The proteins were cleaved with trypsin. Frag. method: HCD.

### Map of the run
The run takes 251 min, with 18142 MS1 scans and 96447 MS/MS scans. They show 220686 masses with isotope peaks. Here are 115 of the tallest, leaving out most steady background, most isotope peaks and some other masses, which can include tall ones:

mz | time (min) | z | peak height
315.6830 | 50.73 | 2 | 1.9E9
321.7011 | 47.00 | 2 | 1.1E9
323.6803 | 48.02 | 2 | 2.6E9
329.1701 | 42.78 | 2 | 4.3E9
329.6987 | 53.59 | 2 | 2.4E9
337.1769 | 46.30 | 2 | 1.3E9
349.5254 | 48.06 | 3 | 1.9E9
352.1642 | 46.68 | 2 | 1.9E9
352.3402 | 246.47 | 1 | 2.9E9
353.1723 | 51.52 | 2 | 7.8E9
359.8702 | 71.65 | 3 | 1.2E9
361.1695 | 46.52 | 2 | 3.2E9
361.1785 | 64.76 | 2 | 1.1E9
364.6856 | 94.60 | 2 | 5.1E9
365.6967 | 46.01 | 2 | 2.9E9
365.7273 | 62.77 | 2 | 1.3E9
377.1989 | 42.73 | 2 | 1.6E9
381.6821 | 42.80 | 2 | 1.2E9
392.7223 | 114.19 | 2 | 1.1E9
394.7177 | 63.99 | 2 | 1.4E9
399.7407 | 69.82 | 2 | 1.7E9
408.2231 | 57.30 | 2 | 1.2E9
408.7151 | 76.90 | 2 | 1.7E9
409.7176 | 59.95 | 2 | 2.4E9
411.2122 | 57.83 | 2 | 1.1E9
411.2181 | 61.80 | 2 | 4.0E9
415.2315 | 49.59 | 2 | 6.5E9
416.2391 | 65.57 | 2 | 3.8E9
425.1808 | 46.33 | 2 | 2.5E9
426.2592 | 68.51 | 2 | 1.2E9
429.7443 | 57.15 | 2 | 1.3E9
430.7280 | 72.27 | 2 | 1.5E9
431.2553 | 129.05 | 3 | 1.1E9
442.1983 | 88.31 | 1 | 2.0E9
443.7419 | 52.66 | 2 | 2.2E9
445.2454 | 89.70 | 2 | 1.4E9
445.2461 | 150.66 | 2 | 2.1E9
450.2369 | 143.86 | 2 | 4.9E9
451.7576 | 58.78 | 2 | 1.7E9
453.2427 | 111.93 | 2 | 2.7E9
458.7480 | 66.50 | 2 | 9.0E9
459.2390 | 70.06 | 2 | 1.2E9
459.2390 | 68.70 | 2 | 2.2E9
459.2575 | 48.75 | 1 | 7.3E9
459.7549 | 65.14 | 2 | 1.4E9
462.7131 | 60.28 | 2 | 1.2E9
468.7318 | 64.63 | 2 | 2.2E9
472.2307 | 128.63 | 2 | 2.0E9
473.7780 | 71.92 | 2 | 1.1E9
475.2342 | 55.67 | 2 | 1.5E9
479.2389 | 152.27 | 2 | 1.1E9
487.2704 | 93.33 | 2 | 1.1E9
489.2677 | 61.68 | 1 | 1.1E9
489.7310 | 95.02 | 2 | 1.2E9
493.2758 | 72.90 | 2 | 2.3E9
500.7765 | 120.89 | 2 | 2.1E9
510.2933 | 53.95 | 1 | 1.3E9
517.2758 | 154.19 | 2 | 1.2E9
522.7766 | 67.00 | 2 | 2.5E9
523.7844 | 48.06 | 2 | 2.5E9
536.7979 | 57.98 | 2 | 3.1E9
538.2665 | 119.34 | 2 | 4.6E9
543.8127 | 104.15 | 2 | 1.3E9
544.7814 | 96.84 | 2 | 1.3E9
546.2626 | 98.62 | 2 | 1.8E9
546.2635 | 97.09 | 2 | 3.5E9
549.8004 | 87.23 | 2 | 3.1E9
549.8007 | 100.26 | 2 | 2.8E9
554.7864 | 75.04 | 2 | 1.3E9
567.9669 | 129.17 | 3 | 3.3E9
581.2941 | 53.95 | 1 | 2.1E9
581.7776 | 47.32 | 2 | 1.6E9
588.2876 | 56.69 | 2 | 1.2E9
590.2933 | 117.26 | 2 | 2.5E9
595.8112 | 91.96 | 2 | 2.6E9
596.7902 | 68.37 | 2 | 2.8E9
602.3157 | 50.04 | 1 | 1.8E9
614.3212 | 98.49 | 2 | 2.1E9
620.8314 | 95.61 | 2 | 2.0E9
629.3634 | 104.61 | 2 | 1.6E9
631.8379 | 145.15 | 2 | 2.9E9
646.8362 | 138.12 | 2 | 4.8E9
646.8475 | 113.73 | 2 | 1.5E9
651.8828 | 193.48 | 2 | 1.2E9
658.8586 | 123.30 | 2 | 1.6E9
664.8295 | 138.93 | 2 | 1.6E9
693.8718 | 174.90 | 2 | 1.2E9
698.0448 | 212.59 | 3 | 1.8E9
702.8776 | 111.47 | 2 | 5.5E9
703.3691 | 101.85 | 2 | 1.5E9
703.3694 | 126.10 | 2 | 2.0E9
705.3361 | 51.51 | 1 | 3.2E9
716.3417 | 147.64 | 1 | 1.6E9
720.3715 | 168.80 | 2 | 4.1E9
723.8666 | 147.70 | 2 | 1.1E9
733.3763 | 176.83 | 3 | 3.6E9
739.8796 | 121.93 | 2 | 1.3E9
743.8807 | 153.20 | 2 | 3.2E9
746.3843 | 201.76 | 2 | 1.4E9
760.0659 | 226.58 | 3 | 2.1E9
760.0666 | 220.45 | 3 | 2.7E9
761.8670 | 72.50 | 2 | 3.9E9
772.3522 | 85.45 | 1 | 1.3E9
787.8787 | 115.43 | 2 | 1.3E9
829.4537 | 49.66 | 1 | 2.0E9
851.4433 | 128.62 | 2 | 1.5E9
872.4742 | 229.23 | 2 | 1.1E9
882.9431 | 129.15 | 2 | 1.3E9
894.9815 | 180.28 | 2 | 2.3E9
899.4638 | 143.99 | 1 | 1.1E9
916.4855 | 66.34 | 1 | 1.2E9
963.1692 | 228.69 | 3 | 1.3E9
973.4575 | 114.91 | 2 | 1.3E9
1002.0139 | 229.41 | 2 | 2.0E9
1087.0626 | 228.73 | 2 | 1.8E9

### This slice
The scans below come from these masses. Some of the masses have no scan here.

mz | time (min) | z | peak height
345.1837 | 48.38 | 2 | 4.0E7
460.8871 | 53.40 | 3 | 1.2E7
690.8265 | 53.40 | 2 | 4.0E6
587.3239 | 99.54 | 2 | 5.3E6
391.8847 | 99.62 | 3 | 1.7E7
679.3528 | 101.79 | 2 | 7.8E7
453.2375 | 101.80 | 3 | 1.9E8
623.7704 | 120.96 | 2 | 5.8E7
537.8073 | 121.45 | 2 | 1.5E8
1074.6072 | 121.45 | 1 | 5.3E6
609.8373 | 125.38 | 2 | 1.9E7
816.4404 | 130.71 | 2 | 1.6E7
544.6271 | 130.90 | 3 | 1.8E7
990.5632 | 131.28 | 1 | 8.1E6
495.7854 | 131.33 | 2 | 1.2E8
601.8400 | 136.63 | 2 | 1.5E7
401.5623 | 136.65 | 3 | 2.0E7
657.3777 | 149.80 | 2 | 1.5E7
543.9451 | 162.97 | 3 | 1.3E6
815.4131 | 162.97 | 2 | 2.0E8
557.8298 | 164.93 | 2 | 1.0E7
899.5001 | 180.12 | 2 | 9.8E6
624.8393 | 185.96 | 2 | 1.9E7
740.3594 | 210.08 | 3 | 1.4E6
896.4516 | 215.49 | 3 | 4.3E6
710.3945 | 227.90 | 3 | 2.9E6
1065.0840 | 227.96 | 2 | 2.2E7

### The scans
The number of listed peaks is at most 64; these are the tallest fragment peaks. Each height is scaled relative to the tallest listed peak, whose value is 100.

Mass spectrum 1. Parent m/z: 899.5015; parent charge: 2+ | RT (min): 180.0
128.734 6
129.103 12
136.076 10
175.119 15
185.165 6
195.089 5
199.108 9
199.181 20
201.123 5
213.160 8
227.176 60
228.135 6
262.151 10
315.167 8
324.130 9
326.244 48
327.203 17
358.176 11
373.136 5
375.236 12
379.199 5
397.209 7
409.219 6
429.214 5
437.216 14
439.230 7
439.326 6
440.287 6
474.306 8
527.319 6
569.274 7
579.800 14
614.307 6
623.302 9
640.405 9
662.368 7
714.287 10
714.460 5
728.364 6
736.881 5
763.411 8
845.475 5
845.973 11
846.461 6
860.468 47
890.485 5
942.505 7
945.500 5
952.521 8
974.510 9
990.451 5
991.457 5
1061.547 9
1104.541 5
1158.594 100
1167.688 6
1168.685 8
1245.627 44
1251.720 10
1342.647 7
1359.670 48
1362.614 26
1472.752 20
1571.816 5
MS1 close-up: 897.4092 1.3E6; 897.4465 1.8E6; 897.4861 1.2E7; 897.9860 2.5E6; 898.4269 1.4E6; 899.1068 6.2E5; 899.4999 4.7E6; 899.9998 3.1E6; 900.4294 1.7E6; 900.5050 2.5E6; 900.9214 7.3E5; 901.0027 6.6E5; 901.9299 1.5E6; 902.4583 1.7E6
Possible identities:
1. LLVLNSPSNPTGMVLSR (0.99)
Annotated peaks: {"y1": 175.119, "internal LV-CO": 185.165, "internal PT": 199.108, "a2": 199.181, "internal LS": 201.123, "internal LV": 213.160, "b2": 227.176, "internal LN": 228.135, "y2": 262.151, "internal LNS": 315.167, "b3": 326.244, "internal VLN": 327.203, "y3": 375.236, "b4": 439.326, "internal LVLN": 440.287, "y4": 474.306, "y11^2": 579.800, "y12-H2O^2": 614.307, "b6": 640.405, "y6": 662.368, "y14-NH3^2": 728.364, "y14^2": 736.881, "y7": 763.411, "y8": 860.468, "prec-H2O^2": 890.485, "y9": 974.510, "y10": 1061.547, "y11": 1158.594, "y12": 1245.627, "y13-NH3": 1342.647, "y13": 1359.670, "y14": 1472.752, "y15": 1571.816}

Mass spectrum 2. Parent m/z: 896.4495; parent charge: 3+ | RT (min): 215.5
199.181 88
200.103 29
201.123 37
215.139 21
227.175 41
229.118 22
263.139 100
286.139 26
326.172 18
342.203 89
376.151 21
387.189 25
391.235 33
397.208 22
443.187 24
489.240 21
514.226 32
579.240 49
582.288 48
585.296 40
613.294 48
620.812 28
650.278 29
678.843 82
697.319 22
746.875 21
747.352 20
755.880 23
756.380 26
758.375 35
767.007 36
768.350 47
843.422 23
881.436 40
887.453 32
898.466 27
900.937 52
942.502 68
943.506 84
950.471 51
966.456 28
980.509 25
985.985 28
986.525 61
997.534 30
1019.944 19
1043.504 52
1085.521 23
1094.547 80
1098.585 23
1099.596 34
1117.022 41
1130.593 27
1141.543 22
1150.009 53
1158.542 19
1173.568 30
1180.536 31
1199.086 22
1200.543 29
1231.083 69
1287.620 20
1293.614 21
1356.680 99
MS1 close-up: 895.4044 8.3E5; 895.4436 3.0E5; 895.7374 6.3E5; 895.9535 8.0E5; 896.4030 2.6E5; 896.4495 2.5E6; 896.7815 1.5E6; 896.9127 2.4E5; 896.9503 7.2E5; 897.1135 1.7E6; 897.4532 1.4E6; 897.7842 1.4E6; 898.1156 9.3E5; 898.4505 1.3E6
Possible identities:
1. ILDLM[+15.9949]DAVDESIPEPEREIDKPF (0.99)
Annotated peaks: {"a2": 199.181, "internal SI": 201.123, "b2": 227.175, "internal LD": 229.118, "y2": 263.139, "internal DAV": 286.139, "b3": 342.203, "internal DLM[+15.9949]": 376.151, "y3": 391.235, "y4-NH3": 489.240, "y11^2": 678.843, "y14^2": 843.422, "b8": 887.453, "y15^2": 900.937, "y16^2": 950.471, "y17^2": 985.985, "y18^2": 1043.504, "y19^2": 1117.022, "y9": 1130.593, "y20^2": 1173.568, "b11-H2O": 1200.543, "y21^2": 1231.083, "y22^2": 1287.620, "y11": 1356.680}

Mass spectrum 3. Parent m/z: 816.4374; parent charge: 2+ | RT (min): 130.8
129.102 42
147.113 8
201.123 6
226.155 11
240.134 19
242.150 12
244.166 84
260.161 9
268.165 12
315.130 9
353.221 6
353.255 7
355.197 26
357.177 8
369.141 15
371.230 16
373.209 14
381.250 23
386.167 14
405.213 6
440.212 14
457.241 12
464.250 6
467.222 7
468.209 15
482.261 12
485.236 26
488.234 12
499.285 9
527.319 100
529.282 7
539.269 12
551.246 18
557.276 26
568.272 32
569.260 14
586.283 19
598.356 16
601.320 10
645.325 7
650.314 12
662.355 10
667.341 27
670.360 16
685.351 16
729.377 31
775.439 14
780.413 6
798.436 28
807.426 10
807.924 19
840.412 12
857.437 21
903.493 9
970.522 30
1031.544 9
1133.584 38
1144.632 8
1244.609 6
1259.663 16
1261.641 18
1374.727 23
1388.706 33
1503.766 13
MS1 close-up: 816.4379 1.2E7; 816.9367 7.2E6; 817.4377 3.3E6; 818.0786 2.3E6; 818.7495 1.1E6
Possible identities:
1. KELQYLQGAIDEPK (0.99)
Annotated peaks: {"y1-H2O": 129.102, "y1": 147.113, "y2-H2O": 226.155, "b2-H2O": 240.134, "internal LQ": 242.150, "y2": 244.166, "b3-H2O": 353.221, "y3-H2O": 355.197, "internal GAID": 357.177, "b3": 371.230, "y3": 373.209, "internal LQY": 405.213, "b4-NH3": 482.261, "y4": 488.234, "b4": 499.285, "y5": 601.320, "b5-NH3": 645.325, "b5": 662.355, "y7": 729.377, "b6": 775.439, "prec-H2O^2": 807.426, "prec-NH3^2": 807.924, "y8-NH3": 840.412, "y8": 857.437, "b7": 903.493, "y9": 970.522, "b9": 1031.544, "y10": 1133.584, "b10": 1144.632, "y11-NH3": 1244.609, "b11": 1259.663, "y11": 1261.641, "y12": 1374.727, "b12": 1388.706, "y13": 1503.766}

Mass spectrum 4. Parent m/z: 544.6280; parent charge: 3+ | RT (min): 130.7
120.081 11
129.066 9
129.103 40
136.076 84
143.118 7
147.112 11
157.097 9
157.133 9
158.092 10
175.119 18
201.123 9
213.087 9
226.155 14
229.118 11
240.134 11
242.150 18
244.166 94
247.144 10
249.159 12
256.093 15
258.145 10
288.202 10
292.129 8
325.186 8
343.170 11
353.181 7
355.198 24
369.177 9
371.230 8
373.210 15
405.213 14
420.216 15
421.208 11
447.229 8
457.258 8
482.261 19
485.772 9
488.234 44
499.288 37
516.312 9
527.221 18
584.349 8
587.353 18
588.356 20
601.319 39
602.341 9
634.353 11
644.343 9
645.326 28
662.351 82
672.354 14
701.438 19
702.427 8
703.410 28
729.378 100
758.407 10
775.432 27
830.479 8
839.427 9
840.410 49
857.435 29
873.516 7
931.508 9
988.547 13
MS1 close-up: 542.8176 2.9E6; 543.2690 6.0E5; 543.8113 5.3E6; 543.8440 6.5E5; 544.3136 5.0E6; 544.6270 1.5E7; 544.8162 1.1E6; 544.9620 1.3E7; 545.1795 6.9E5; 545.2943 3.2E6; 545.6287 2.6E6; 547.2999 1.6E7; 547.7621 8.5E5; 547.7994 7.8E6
The same neutral mass as scan 3, in a different charge state and at about the same time. Recurring here: scan 3's b6, y1, y2, y3, y4, y5, y7 and y8.
Possible identities:
1. KELQYLQGAIDEPK (0.99)
Annotated peaks: {"internal GA": 129.066, "y1-H2O": 129.103, "immonium Y": 136.076, "y1": 147.112, "internal ID-CO": 201.123, "y2-H2O": 226.155, "internal ID": 229.118, "b2-H2O": 240.134, "internal LQ": 242.150, "y2": 244.166, "b2": 258.145, "internal QY": 292.129, "y3-H2O": 355.198, "b3": 371.230, "y3": 373.210, "internal LQY": 405.213, "y8-H2O^2": 420.216, "b4-NH3": 482.261, "y9^2": 485.772, "y4": 488.234, "b4": 499.288, "y5": 601.319, "a5": 634.353, "b5-H2O": 644.343, "b5-NH3": 645.326, "b5": 662.351, "y6": 672.354, "y7": 729.378, "b6-NH3": 758.407, "b6": 775.432, "y8-H2O": 839.427, "y8-NH3": 840.410, "y8": 857.435}

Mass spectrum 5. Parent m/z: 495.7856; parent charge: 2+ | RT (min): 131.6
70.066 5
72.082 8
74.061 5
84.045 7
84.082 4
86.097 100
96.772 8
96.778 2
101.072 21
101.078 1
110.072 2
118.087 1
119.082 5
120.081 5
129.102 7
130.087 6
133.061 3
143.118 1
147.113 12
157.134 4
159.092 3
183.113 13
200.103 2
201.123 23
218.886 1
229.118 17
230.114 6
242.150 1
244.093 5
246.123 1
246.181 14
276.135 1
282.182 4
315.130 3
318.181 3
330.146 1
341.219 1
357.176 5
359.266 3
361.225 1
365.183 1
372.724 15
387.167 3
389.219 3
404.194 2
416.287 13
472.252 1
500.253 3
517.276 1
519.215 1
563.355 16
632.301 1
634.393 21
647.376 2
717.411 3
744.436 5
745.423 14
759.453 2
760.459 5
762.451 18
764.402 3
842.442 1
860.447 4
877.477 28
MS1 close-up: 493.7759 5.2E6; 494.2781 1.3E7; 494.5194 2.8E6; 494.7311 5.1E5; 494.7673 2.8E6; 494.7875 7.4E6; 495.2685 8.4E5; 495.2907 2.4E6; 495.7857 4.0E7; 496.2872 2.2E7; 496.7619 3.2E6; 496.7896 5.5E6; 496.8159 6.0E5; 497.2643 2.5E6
Possible identities:
1. LDQAFGIVK (0.99)
Annotated peaks: {"immonium V": 72.082, "immonium Q-NH3": 84.045, "immonium K-NH3": 84.082, "immonium L/I": 86.097, "immonium Q": 101.072, "immonium F": 120.081, "y1-H2O": 129.102, "y1-NH3": 130.087, "y1": 147.113, "internal QA": 200.103, "a2": 201.123, "b2": 229.118, "internal DQ": 244.093, "y2": 246.181, "internal AFG": 276.135, "y5^2": 282.182, "internal DQA": 315.130, "internal FGI": 318.181, "b3": 357.176, "y3": 359.266, "internal AFGI": 389.219, "internal QAFG": 404.194, "y4": 416.287, "y5": 563.355, "b6": 632.301, "y6": 634.393, "y7-NH3": 745.423, "y7": 762.451, "y8-NH3": 860.447, "y8": 877.477}

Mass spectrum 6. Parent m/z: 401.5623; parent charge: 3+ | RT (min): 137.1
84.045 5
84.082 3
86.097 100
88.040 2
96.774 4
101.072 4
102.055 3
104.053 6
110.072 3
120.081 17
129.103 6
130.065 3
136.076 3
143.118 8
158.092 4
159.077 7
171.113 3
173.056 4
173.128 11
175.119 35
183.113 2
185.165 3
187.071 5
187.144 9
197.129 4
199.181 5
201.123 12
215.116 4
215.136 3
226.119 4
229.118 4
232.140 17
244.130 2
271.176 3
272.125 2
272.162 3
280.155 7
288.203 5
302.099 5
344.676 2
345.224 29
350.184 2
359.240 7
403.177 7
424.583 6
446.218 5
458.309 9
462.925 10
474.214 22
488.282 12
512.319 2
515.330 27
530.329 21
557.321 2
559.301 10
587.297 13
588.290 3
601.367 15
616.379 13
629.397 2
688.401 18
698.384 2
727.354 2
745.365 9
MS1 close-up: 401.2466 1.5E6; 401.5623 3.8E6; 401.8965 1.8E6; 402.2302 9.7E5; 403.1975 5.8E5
Possible identities:
1. MRDAITGLIGR (0.99)
Annotated peaks: {"immonium L/I": 86.097, "immonium D": 88.040, "immonium M": 104.053, "internal GL-CO": 143.118, "y1-NH3": 158.092, "internal TG": 159.077, "internal GL": 171.113, "y1": 175.119, "internal DA": 187.071, "y2-NH3": 215.116, "y2": 232.140, "internal ITG": 272.162, "b6^2": 344.676, "y3": 345.224, "b3": 403.177, "a4": 446.218, "y4": 458.309, "b4": 474.214, "y5": 515.330, "a5": 559.301, "b5": 587.297, "y6": 616.379, "b7-H2O": 727.354, "b7": 745.365}

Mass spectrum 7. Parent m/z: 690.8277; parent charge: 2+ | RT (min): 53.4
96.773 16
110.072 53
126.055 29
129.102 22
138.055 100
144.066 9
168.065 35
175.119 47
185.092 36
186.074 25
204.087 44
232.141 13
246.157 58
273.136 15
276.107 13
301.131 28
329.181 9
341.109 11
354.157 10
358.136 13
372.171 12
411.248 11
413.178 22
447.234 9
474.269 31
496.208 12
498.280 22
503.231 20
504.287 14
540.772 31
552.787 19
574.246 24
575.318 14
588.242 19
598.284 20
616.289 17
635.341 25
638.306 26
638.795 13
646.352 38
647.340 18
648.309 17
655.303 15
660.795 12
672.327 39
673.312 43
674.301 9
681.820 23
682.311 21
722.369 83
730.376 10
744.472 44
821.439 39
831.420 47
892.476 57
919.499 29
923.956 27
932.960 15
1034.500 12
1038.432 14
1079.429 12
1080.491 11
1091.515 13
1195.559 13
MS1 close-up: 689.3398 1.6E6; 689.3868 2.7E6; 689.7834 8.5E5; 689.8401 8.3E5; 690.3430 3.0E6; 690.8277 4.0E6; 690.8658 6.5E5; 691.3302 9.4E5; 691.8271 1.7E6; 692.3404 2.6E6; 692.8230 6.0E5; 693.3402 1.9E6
Possible identities:
1. ANN[+0.9840]GMAVSHSHVR (0.98)
Annotated peaks: {"immonium H": 110.072, "y1": 175.119, "b4-NH3": 341.109, "b4": 358.136, "y3": 411.248, "y4": 498.280, "y10^2": 540.772, "y11^2": 598.284, "y5": 635.341, "y12^2": 655.303, "prec-H2O^2": 681.820, "prec-NH3^2": 682.311, "y6": 722.369, "y7": 821.439, "y8": 892.476, "y11": 1195.559}

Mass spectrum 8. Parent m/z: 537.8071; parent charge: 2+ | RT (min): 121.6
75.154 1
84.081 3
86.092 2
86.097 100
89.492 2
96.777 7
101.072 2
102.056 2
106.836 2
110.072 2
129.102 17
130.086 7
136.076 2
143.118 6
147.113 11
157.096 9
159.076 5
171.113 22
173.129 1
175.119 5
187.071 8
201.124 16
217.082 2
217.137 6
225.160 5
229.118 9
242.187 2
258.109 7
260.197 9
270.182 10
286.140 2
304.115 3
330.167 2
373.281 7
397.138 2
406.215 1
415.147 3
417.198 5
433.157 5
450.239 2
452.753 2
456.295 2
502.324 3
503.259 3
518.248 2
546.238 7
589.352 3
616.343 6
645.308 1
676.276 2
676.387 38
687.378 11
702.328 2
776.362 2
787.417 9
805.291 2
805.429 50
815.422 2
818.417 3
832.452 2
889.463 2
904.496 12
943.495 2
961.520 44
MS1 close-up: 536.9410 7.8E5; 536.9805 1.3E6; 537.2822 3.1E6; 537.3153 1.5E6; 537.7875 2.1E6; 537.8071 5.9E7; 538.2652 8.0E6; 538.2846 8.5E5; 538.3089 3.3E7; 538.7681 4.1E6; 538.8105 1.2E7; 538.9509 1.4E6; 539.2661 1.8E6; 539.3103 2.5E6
Possible identities:
1. LGVESSEIIK (0.99)
Annotated peaks: {"immonium K-NH3": 84.081, "immonium L/I": 86.097, "immonium E": 102.056, "y1-H2O": 129.102, "y1-NH3": 130.086, "a2": 143.118, "y1": 147.113, "internal GV": 157.096, "b2": 171.113, "internal VE-CO": 201.124, "internal ES": 217.082, "internal VE": 229.118, "a3": 242.187, "y2": 260.197, "b3": 270.182, "internal GVE": 286.140, "internal ESS": 304.115, "internal SEI": 330.167, "y3": 373.281, "internal SSEI": 417.198, "internal ESSE": 433.157, "y8^2": 452.753, "y4": 502.324, "y5": 589.352, "y6": 676.387, "b7": 702.328, "y7-H2O": 787.417, "y7": 805.429, "b8": 815.422, "y8": 904.496, "y9": 961.520}

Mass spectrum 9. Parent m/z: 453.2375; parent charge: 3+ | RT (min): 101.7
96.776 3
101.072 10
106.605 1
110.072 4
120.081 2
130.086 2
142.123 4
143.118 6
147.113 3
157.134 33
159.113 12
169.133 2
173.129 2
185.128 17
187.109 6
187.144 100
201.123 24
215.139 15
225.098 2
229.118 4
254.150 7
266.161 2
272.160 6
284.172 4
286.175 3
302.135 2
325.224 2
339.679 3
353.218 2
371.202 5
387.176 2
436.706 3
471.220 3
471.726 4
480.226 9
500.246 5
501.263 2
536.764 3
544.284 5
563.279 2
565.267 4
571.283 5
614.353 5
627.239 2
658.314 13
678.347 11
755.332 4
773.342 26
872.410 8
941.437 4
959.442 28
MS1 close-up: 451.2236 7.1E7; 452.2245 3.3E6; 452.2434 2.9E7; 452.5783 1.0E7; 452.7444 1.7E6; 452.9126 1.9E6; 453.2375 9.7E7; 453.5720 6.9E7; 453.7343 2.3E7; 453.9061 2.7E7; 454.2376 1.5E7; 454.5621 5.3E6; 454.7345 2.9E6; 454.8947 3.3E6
Possible identities:
1. TIALSVDSAESHK (0.99)
Annotated peaks: {"immonium H": 110.072, "y1-NH3": 130.086, "y1": 147.113, "internal IA-CO": 157.134, "internal SV-CO": 159.113, "internal LS-CO": 173.129, "internal IA": 185.128, "internal SV": 187.109, "a2": 187.144, "internal LS": 201.123, "b2": 215.139, "internal SH": 225.098, "internal ALS-H2O": 254.150, "y2-H2O": 266.161, "internal ALS": 272.160, "y2": 284.172, "b3": 286.175, "internal SVD": 302.135, "y3": 371.202, "y7^2": 387.176, "y8^2": 436.706, "y9-H2O^2": 471.220, "y9^2": 480.226, "y4": 500.246, "y10^2": 536.764, "y11-H2O^2": 563.279, "y5": 571.283, "y6": 658.314, "y7-H2O": 755.332, "y7": 773.342, "y8": 872.410, "y9-H2O": 941.437, "y9": 959.442}

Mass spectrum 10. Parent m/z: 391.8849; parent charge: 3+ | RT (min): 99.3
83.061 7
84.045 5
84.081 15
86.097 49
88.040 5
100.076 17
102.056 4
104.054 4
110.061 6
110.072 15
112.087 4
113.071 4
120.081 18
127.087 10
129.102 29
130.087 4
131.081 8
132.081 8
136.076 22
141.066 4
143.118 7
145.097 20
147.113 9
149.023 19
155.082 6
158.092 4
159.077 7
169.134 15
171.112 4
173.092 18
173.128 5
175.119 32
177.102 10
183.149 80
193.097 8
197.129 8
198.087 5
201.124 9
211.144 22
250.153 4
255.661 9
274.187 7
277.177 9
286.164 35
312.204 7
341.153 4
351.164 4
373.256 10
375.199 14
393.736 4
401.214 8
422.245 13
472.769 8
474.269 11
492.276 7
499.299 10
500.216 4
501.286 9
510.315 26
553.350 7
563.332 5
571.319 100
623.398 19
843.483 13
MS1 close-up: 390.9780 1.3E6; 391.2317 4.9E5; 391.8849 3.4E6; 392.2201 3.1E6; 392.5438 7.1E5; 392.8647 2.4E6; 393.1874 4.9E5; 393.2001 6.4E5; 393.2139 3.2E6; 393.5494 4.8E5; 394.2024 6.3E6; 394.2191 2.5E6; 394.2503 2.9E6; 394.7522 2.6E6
Possible identities:
1. ATGTGYLHVVR (0.99)
Annotated peaks: {"immonium L/I": 86.097, "immonium H": 110.072, "immonium R-NH3": 112.087, "immonium Y": 136.076, "a2": 145.097, "b2-H2O": 155.082, "y1-NH3": 158.092, "b2": 173.092, "y1": 175.119, "y4^2": 255.661, "y2": 274.187, "y5^2": 312.204, "y3": 373.256, "y6^2": 393.736, "y7^2": 422.245, "y8^2": 472.769, "y9-H2O^2": 492.276, "y4": 510.315, "y5": 623.398, "y7": 843.483}

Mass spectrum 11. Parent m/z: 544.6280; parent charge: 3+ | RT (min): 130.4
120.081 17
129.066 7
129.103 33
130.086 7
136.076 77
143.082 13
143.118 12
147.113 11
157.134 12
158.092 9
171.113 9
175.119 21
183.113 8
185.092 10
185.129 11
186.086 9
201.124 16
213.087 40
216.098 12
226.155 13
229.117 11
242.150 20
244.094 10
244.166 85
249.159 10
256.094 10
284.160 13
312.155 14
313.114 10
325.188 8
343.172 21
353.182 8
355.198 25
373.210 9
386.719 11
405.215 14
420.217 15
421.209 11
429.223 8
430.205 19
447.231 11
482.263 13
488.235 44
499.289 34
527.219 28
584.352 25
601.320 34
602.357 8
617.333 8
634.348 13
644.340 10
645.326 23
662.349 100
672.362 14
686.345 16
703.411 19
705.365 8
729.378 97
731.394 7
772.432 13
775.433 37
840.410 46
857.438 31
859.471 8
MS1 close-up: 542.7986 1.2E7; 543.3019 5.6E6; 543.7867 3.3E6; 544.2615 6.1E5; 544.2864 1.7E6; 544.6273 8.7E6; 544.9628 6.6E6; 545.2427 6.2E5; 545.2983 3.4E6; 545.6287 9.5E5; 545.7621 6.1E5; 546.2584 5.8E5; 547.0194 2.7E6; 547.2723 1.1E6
Same precursor as scan 4 and at about the same time. Recurring here: scan 4's y1, y2, y3, y4, y5, y6, y7 and y8.
Possible identities:
1. KELQYLQGAIDEPK (0.99)
Annotated peaks: {"internal GA": 129.066, "y1-H2O": 129.103, "y1-NH3": 130.086, "immonium Y": 136.076, "y1": 147.113, "internal AI-CO": 157.134, "internal QG-CO": 158.092, "internal AI": 185.129, "internal QG": 186.086, "internal ID-CO": 201.124, "y2-H2O": 226.155, "internal ID": 229.117, "internal LQ": 242.150, "y2": 244.166, "y3-H2O": 355.198, "y3": 373.210, "internal LQY": 405.215, "y8-H2O^2": 420.217, "y8^2": 429.223, "b4-NH3": 482.263, "y4": 488.235, "b4": 499.289, "y5": 601.320, "b5-H2O": 644.340, "b5-NH3": 645.326, "b5": 662.349, "y6": 672.362, "b12-NH3^2": 686.345, "y7": 729.378, "b6": 775.433, "y8-NH3": 840.410, "y8": 857.438}

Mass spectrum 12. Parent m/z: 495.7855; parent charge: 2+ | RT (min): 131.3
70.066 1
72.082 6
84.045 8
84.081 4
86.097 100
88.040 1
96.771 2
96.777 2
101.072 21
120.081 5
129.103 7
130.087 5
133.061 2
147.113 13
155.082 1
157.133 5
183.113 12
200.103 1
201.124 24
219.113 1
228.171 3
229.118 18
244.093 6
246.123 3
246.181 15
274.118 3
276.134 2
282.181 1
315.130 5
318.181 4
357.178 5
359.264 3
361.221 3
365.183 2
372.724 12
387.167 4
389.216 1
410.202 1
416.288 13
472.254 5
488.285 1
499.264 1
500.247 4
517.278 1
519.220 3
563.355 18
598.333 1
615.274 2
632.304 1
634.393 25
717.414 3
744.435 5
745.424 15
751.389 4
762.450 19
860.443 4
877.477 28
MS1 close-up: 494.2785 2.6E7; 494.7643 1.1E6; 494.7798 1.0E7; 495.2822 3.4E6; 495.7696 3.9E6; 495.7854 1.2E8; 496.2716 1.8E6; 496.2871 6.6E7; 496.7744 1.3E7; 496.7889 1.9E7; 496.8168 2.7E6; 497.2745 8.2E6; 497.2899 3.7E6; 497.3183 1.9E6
Same precursor as scan 5 and at about the same time. Recurring here: scan 5's y2, y3, y4, y5, y5^2, y6, y7 and y8.
Possible identities:
1. LDQAFGIVK (0.99)
Annotated peaks: {"immonium V": 72.082, "immonium Q-NH3": 84.045, "immonium K-NH3": 84.081, "immonium L/I": 86.097, "immonium D": 88.040, "immonium Q": 101.072, "immonium F": 120.081, "y1-H2O": 129.103, "y1-NH3": 130.087, "y1": 147.113, "internal QA": 200.103, "a2": 201.124, "internal AF": 219.113, "y2-H2O": 228.171, "b2": 229.118, "internal DQ": 244.093, "y2": 246.181, "internal AFG": 276.134, "y5^2": 282.181, "internal DQA": 315.130, "internal FGI": 318.181, "b3": 357.178, "y3": 359.264, "internal AFGI": 389.216, "b4-H2O": 410.202, "y4": 416.288, "y5": 563.355, "b6-NH3": 615.274, "b6": 632.304, "y6": 634.393, "y7-NH3": 745.424, "y7": 762.450, "y8-NH3": 860.443, "y8": 877.477}

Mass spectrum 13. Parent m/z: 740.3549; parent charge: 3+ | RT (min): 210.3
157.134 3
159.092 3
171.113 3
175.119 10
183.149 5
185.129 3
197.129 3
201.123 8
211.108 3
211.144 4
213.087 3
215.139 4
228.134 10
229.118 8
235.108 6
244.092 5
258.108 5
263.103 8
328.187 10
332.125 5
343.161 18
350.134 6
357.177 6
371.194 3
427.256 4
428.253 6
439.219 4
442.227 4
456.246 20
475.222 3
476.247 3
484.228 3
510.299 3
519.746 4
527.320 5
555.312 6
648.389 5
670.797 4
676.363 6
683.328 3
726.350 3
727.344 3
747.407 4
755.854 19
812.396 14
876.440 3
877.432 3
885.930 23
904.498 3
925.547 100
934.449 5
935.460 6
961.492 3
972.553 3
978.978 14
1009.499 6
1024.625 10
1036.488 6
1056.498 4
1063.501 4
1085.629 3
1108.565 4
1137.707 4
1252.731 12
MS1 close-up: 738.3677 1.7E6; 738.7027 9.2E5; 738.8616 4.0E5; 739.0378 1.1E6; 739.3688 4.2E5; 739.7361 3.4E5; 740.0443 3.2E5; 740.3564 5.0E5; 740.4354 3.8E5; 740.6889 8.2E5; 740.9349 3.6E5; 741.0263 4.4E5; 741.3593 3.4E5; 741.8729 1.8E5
Possible identities:
1. FDSVFLGIETPDEASLETAR + a sodium ion in place of a proton (+21.982 Da) (site open) (0.90)
Annotated peaks: {"y1": 175.119, "a2": 235.108, "b2": 263.103, "b3-H2O": 332.125, "b3": 350.134, "y4": 476.247, "y12^2": 670.797, "y6": 676.363, "y13^2": 727.344, "y7": 747.407, "y14^2": 755.854, "y15^2": 812.396, "y8": 876.440, "y16^2": 885.930, "y17^2": 935.460, "y18^2": 978.978, "y19^2": 1036.488}

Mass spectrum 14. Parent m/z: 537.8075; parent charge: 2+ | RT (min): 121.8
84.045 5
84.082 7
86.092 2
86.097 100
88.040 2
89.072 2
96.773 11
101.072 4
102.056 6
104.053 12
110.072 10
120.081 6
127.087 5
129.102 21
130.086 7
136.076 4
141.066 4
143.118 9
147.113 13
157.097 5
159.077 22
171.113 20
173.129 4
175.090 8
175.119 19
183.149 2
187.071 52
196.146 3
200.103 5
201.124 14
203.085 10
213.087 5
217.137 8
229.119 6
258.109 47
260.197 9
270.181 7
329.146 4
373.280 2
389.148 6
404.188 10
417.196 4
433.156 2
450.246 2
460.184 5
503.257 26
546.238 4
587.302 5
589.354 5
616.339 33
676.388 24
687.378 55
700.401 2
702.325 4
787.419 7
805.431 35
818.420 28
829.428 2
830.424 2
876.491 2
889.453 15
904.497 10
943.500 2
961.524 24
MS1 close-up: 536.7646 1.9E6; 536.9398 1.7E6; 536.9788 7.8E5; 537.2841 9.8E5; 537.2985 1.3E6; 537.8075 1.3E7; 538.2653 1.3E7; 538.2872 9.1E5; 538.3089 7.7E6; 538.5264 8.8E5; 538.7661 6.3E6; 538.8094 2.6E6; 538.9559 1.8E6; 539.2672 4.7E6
The same precursor as scan 8 and at about the same time. Recurring here: that scan's y1, y2, y3, y5, y6, y7, y8 and y9.
Possible identities:
1. LGVESSEIIK (0.99)
Annotated peaks: {"immonium E-H2O": 84.045, "immonium K-NH3": 84.082, "immonium L/I": 86.097, "immonium E": 102.056, "y1-H2O": 129.102, "y1-NH3": 130.086, "a2": 143.118, "y1": 147.113, "b2": 171.113, "y2": 260.197, "b3": 270.181, "y3": 373.280, "internal SSEI": 417.196, "internal ESSE": 433.156, "y5": 589.354, "y6": 676.388, "b7": 702.325, "y7-H2O": 787.419, "y7": 805.431, "y8": 904.497, "y9-H2O": 943.500, "y9": 961.524}

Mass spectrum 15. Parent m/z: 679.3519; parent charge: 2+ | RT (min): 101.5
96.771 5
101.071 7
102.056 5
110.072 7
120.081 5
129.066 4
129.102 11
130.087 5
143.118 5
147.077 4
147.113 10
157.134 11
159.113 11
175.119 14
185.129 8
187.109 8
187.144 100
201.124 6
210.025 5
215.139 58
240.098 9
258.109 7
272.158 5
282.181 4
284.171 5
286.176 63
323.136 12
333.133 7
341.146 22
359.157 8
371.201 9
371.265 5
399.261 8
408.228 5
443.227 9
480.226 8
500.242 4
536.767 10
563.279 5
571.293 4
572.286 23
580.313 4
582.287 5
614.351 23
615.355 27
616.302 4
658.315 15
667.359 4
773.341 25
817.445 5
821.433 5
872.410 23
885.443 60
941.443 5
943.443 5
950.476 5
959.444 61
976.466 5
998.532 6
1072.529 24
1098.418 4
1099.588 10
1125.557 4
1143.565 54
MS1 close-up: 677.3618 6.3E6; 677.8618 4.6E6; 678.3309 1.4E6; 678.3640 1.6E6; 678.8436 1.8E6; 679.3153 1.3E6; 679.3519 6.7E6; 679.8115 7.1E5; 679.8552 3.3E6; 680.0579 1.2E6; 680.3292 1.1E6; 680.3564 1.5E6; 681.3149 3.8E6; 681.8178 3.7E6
The same neutral mass as scan 9, in a different charge state and at about the same time. Shared peaks include scan 9's y3, y4, y6, y7, y8, y9, y9^2 and y10^2.
Possible identities:
1. TIALSVDSAESHK (0.99)
Annotated peaks: {"immonium E": 102.056, "immonium H": 110.072, "y1-H2O": 129.102, "y1-NH3": 130.087, "y1": 147.113, "internal IA-CO": 157.134, "internal SV-CO": 159.113, "internal IA": 185.129, "internal SV": 187.109, "a2": 187.144, "internal LS": 201.124, "b2": 215.139, "internal ALS": 272.158, "y2": 284.171, "b3": 286.176, "y3": 371.201, "a4": 371.265, "b4": 399.261, "y9^2": 480.226, "y4": 500.242, "y10^2": 536.767, "y11-H2O^2": 563.279, "y11^2": 572.286, "y6": 658.315, "y7": 773.341, "y8": 872.410, "y9": 959.444, "y10": 1072.529, "y11-H2O": 1125.557, "y11": 1143.565}

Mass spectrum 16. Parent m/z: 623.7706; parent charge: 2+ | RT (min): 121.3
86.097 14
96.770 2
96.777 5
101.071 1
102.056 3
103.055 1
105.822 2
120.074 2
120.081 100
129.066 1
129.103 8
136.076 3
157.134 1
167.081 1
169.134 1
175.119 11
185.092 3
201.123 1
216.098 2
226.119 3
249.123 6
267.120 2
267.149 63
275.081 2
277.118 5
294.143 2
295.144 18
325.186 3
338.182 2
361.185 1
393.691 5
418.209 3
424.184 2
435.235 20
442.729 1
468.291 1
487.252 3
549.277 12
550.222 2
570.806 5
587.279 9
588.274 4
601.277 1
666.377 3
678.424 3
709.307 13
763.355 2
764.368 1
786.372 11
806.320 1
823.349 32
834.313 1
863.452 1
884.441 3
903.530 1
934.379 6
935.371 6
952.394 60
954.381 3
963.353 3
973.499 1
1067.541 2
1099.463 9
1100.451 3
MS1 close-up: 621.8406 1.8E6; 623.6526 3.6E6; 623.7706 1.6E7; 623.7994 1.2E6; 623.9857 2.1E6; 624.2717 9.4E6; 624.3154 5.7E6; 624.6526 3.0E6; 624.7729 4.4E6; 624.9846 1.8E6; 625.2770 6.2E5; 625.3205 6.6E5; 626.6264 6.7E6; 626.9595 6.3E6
Possible identities:
1. FFENC[+57.0215]NPYR (0.99)
Annotated peaks: {"immonium E": 102.056, "immonium F": 120.081, "immonium Y": 136.076, "y1": 175.119, "internal FE-CO": 249.123, "a2": 267.149, "internal NC[+57.0215]": 275.081, "internal FE": 277.118, "b2": 295.144, "y2": 338.182, "y3-NH3": 418.209, "b3": 424.184, "y3": 435.235, "y4": 549.277, "y5": 709.307, "y6-NH3": 806.320, "y6": 823.349, "y7-H2O": 934.379, "y7-NH3": 935.371, "y7": 952.394, "y8": 1099.463}

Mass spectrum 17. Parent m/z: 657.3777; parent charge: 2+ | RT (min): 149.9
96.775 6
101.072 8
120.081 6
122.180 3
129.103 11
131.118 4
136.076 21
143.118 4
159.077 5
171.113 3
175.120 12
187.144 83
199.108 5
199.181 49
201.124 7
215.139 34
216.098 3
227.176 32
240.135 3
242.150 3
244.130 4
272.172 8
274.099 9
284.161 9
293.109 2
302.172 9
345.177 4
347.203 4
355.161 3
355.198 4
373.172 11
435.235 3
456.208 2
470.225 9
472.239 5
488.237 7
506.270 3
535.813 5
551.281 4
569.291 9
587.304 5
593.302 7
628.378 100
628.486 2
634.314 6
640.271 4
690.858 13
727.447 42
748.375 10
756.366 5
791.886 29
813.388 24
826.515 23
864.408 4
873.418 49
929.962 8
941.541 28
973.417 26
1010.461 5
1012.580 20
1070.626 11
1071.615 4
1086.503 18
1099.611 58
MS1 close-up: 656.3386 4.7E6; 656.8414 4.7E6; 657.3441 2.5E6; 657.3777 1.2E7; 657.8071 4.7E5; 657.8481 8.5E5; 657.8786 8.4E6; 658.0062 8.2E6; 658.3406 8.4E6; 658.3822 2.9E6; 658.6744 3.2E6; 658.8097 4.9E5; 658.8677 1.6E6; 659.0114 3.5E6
Possible identities:
1. TLSADVVPALTAR (0.99)
Annotated peaks: {"internal SA": 159.077, "y1": 175.120, "a2": 187.144, "internal LS": 201.124, "b2": 215.139, "b3-H2O": 284.161, "b3": 302.172, "y3": 347.203, "b4-H2O": 355.198, "internal SADV": 373.172, "b5-H2O": 470.225, "b5": 488.237, "b6-H2O": 569.291, "b6": 587.304, "y6": 628.378, "y7": 727.447, "y8": 826.515, "y9": 941.541, "y10": 1012.580, "y11": 1099.611}

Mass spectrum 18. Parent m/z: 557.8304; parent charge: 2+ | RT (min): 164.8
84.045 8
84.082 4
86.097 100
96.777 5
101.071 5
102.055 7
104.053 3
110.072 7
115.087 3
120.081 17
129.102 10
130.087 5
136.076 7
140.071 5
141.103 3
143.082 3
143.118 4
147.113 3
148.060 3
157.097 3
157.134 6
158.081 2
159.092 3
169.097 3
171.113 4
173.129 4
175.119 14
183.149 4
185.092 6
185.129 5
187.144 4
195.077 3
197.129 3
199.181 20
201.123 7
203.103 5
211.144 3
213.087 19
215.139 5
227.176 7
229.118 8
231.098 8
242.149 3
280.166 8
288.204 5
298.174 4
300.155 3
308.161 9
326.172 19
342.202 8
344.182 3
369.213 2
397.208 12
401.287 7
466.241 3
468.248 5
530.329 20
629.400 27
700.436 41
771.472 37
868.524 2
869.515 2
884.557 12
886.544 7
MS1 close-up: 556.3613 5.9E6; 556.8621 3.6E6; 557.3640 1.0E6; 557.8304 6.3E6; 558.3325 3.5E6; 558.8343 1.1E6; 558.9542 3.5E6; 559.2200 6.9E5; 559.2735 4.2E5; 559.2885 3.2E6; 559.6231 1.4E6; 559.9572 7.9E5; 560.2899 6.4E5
Possible identities:
1. ETLAAVEILR (0.99)
Annotated peaks: {"immonium E-H2O": 84.045, "immonium L/I": 86.097, "a1": 102.055, "internal AA-CO": 115.087, "internal AA": 143.082, "internal AV-CO": 143.118, "internal LA-CO": 157.134, "internal AV": 171.113, "y1": 175.119, "internal LA": 185.129, "internal TL-CO": 187.144, "internal TL-H2O": 197.129, "internal IL-CO": 199.181, "internal VE-CO": 201.123, "a2": 203.103, "b2-H2O": 213.087, "internal TL": 215.139, "internal IL": 227.176, "internal VE": 229.118, "b2": 231.098, "internal AAV": 242.149, "y2": 288.204, "internal AVE": 300.155, "b3-H2O": 326.172, "internal VEI": 342.202, "b3": 344.182, "b4-H2O": 397.208, "y3": 401.287, "b5-H2O": 468.248, "y4": 530.329, "y5": 629.400, "y6": 700.436, "y7": 771.472, "y8": 884.557}

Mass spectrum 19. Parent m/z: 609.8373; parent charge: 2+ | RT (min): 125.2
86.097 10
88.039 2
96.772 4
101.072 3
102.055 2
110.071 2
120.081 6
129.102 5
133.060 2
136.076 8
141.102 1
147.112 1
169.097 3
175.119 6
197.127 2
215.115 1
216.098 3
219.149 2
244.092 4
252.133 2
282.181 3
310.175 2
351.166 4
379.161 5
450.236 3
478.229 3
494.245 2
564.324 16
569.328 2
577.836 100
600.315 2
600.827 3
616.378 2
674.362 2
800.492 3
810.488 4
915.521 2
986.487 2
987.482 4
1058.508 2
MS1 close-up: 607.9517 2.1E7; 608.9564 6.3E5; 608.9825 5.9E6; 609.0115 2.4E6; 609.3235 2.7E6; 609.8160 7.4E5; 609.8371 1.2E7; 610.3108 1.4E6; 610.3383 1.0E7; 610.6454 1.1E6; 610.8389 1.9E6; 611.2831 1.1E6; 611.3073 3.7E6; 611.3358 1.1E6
Possible identities:
1. M[+15.9949]RDAITGLIGR (0.90)
Annotated peaks: {"immonium L/I": 86.097, "immonium D": 88.039, "y1": 175.119, "y2-NH3": 215.115, "prec-CH4SO^2": 577.836, "prec-H2O^2": 600.827, "y6": 616.378, "y8": 800.492, "y9": 915.521}

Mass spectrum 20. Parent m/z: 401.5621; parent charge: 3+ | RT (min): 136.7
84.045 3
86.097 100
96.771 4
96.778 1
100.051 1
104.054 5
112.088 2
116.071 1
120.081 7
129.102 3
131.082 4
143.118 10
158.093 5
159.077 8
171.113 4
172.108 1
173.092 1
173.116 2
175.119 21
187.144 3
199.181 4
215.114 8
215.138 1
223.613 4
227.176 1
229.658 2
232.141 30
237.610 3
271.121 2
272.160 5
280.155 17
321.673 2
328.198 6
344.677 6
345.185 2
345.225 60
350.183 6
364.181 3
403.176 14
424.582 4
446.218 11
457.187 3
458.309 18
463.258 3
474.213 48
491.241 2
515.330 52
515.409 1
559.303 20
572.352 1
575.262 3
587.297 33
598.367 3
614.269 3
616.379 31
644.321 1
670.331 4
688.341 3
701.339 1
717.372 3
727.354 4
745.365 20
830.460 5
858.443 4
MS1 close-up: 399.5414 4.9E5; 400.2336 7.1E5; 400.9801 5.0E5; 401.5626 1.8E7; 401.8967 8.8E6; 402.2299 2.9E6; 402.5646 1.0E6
Same precursor as scan 6 and at about the same time. The peaks in common include that scan's b6^2, b7, y1, y2, y3, y4, y5 and y6.
Possible identities:
1. MRDAITGLIGR (0.99)
Annotated peaks: {"immonium L/I": 86.097, "immonium M": 104.054, "immonium R-NH3": 112.088, "internal TG-CO": 131.082, "internal GL-CO": 143.118, "y1-NH3": 158.093, "internal TG": 159.077, "internal GL": 171.113, "y3^2": 173.116, "y1": 175.119, "internal IT-CO": 187.144, "internal LI-CO": 199.181, "y2-NH3": 215.114, "internal IT": 215.138, "internal LI": 227.176, "y4^2": 229.658, "y2": 232.141, "b4^2": 237.610, "b2-NH3": 271.121, "internal ITG": 272.160, "y3-NH3": 328.198, "b6^2": 344.677, "y3": 345.225, "b7-H2O^2": 364.181, "b3": 403.176, "a4": 446.218, "b4-NH3": 457.187, "y4": 458.309, "b4": 474.213, "y5": 515.330, "a5": 559.303, "b5": 587.297, "y6-H2O": 598.367, "y6": 616.379, "b6-H2O": 670.331, "b6": 688.341, "a7": 717.372, "b7-H2O": 727.354, "b7": 745.365, "a8": 830.460, "b8": 858.443}

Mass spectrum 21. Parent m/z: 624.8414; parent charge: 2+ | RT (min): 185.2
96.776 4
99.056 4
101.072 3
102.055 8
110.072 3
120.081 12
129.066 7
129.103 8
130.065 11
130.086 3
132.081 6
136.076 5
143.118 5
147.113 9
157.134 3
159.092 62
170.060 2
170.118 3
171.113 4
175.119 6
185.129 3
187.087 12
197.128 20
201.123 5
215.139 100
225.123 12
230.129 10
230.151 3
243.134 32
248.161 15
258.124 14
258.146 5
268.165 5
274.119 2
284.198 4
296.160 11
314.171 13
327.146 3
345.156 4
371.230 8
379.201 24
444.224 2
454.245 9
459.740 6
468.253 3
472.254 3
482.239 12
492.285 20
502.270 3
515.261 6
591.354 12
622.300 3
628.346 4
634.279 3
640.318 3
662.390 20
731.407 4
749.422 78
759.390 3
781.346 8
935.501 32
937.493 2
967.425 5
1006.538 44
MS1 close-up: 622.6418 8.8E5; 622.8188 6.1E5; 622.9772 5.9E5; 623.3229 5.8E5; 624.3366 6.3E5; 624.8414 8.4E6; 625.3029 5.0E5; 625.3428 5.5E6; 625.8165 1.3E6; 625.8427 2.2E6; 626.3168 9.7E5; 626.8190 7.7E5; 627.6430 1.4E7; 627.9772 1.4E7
Possible identities:
1. EIAWSAVIMTK (0.99)
Annotated peaks: {"a1": 102.055, "y1-H2O": 129.103, "y1-NH3": 130.086, "internal AV-CO": 143.118, "y1": 147.113, "internal IA-CO": 157.134, "immonium W": 159.092, "internal AV": 171.113, "internal IA": 185.129, "a2": 215.139, "b2-H2O": 225.123, "internal AW-CO": 230.129, "y2-H2O": 230.151, "b2": 243.134, "y2": 248.161, "internal AW": 258.124, "internal SAV": 258.146, "internal WS": 274.119, "internal AVI": 284.198, "b3-H2O": 296.160, "b3": 314.171, "internal AWS-H2O": 327.146, "internal AWS": 345.156, "internal SAVI": 371.230, "y3": 379.201, "internal WSAV": 444.224, "y8-NH3^2": 459.740, "y8^2": 468.253, "b4-H2O": 482.239, "y4": 492.285, "y5": 591.354, "y6": 662.390, "y7-H2O": 731.407, "y7": 749.422, "y8": 935.501, "y9": 1006.538}

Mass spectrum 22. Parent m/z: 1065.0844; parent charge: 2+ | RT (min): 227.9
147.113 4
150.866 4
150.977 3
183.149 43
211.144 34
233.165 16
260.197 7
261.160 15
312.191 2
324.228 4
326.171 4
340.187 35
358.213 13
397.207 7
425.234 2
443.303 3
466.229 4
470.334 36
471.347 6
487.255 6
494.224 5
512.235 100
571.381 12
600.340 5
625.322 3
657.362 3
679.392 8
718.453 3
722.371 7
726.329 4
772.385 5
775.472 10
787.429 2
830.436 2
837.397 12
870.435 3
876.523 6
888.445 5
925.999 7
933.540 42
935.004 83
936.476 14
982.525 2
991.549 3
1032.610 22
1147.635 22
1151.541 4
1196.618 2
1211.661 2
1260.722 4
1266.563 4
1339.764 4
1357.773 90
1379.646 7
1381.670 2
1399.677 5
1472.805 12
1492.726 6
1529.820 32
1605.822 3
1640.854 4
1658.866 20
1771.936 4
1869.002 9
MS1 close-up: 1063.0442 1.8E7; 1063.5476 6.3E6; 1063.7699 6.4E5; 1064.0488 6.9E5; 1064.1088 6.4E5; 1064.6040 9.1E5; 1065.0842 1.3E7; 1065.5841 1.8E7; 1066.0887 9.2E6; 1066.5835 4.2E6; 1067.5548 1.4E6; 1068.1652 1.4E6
Possible identities:
1. FLPIEGDPIDVGTGFTPLLK (0.99)
Annotated peaks: {"y1": 147.113, "internal LP-CO": 183.149, "internal LP": 211.144, "a2": 233.165, "y2": 260.197, "b2": 261.160, "internal TPL": 312.191, "internal LPI": 324.228, "internal DPI": 326.171, "internal PIE": 340.187, "b3": 358.213, "internal PIEG": 397.207, "y4": 470.334, "internal PIEGD": 512.235, "y5": 571.381, "b5": 600.340, "b6": 657.362, "y13^2": 679.392, "y6": 718.453, "b7": 772.385, "y7": 775.472, "y8": 876.523, "y18-H2O^2": 925.999, "y9": 933.540, "y18^2": 935.004, "b9": 982.525, "y19^2": 991.549, "y10": 1032.610, "y11": 1147.635, "b11": 1196.618, "y12": 1260.722, "y13-H2O": 1339.764, "y13": 1357.773, "y14": 1472.805, "y15": 1529.820, "y16-H2O": 1640.854, "y16": 1658.866, "y17": 1771.936, "y18": 1869.002}

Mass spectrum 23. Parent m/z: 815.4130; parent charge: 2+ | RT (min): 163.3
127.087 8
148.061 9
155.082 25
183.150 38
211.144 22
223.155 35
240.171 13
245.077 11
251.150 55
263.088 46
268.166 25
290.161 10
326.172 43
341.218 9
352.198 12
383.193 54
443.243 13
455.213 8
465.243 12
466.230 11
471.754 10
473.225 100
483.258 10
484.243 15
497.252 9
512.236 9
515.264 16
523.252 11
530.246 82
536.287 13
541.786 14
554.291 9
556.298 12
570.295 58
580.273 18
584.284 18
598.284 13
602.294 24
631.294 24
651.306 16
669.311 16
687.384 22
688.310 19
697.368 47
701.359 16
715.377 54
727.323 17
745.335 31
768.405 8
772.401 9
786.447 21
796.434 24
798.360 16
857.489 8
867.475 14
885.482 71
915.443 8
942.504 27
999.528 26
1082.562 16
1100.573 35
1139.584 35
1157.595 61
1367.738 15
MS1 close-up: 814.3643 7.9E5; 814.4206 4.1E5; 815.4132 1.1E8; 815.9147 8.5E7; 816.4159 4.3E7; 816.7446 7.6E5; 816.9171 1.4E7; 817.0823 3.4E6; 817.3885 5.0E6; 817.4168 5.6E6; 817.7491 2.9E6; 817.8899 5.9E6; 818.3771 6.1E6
Possible identities:
1. HITYSLVAGGTGPLDE (0.99)
Annotated peaks: {"internal GP-CO": 127.087, "y1": 148.061, "internal GP": 155.082, "internal PL-CO": 183.150, "internal PL": 211.144, "a2": 223.155, "y2-H2O": 245.077, "b2": 251.150, "y2": 263.088, "internal GPL": 268.166, "internal PLD": 326.172, "internal LVAG": 341.218, "b3": 352.198, "internal GPLD": 383.193, "b8^2": 443.243, "y4-H2O": 455.213, "b9^2": 471.754, "y4": 473.225, "b4-H2O": 497.252, "y5-H2O": 512.236, "b4": 515.264, "y5": 530.246, "b11-H2O^2": 541.786, "b12-H2O^2": 570.295, "b5-H2O": 584.284, "b5": 602.294, "y6": 631.294, "a6": 687.384, "y7": 688.310, "b6-H2O": 697.368, "b6": 715.377, "y8-H2O": 727.323, "y8": 745.335, "b7-H2O": 796.434, "y9-H2O": 798.360, "a8": 857.489, "b8-H2O": 867.475, "b8": 885.482, "y10": 915.443, "b9": 942.504, "b10": 999.528, "b11-H2O": 1082.562, "b11": 1100.573, "b12-H2O": 1139.584, "b12": 1157.595, "b14": 1367.738}

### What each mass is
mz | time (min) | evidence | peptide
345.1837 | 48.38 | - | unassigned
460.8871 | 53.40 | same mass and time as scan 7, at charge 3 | ANN[+0.9840]GMAVSHSHVR
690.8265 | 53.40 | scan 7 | ANN[+0.9840]GMAVSHSHVR
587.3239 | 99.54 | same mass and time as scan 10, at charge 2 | ATGTGYLHVVR
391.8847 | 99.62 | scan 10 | ATGTGYLHVVR
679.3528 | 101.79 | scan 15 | TIALSVDSAESHK
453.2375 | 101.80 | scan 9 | TIALSVDSAESHK
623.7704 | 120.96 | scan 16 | FFENC[+57.0215]NPYR
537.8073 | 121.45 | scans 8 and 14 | LGVESSEIIK
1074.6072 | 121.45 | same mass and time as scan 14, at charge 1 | LGVESSEIIK
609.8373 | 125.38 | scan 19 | M[+15.9949]RDAITGLIGR
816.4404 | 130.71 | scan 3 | KELQYLQGAIDEPK
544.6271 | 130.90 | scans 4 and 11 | KELQYLQGAIDEPK
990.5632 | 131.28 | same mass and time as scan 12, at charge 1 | LDQAFGIVK
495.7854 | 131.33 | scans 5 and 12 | LDQAFGIVK
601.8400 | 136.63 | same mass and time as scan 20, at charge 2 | MRDAITGLIGR
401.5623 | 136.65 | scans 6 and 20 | MRDAITGLIGR
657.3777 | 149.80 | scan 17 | TLSADVVPALTAR
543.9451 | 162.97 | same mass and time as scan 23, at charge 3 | HITYSLVAGGTGPLDE
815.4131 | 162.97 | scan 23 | HITYSLVAGGTGPLDE
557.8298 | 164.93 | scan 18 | ETLAAVEILR
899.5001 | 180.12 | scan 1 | LLVLNSPSNPTGMVLSR
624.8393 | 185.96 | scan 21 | EIAWSAVIMTK
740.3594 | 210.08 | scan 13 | FDSVFLGIETPDEASLETAR plus a sodium ion in place of a proton (+21.982 Da), site not determined
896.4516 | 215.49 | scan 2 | ILDLM[+15.9949]DAVDESIPEPEREIDKPF
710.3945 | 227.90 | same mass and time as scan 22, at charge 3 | FLPIEGDPIDVGTGFTPLLK
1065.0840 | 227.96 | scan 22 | FLPIEGDPIDVGTGFTPLLK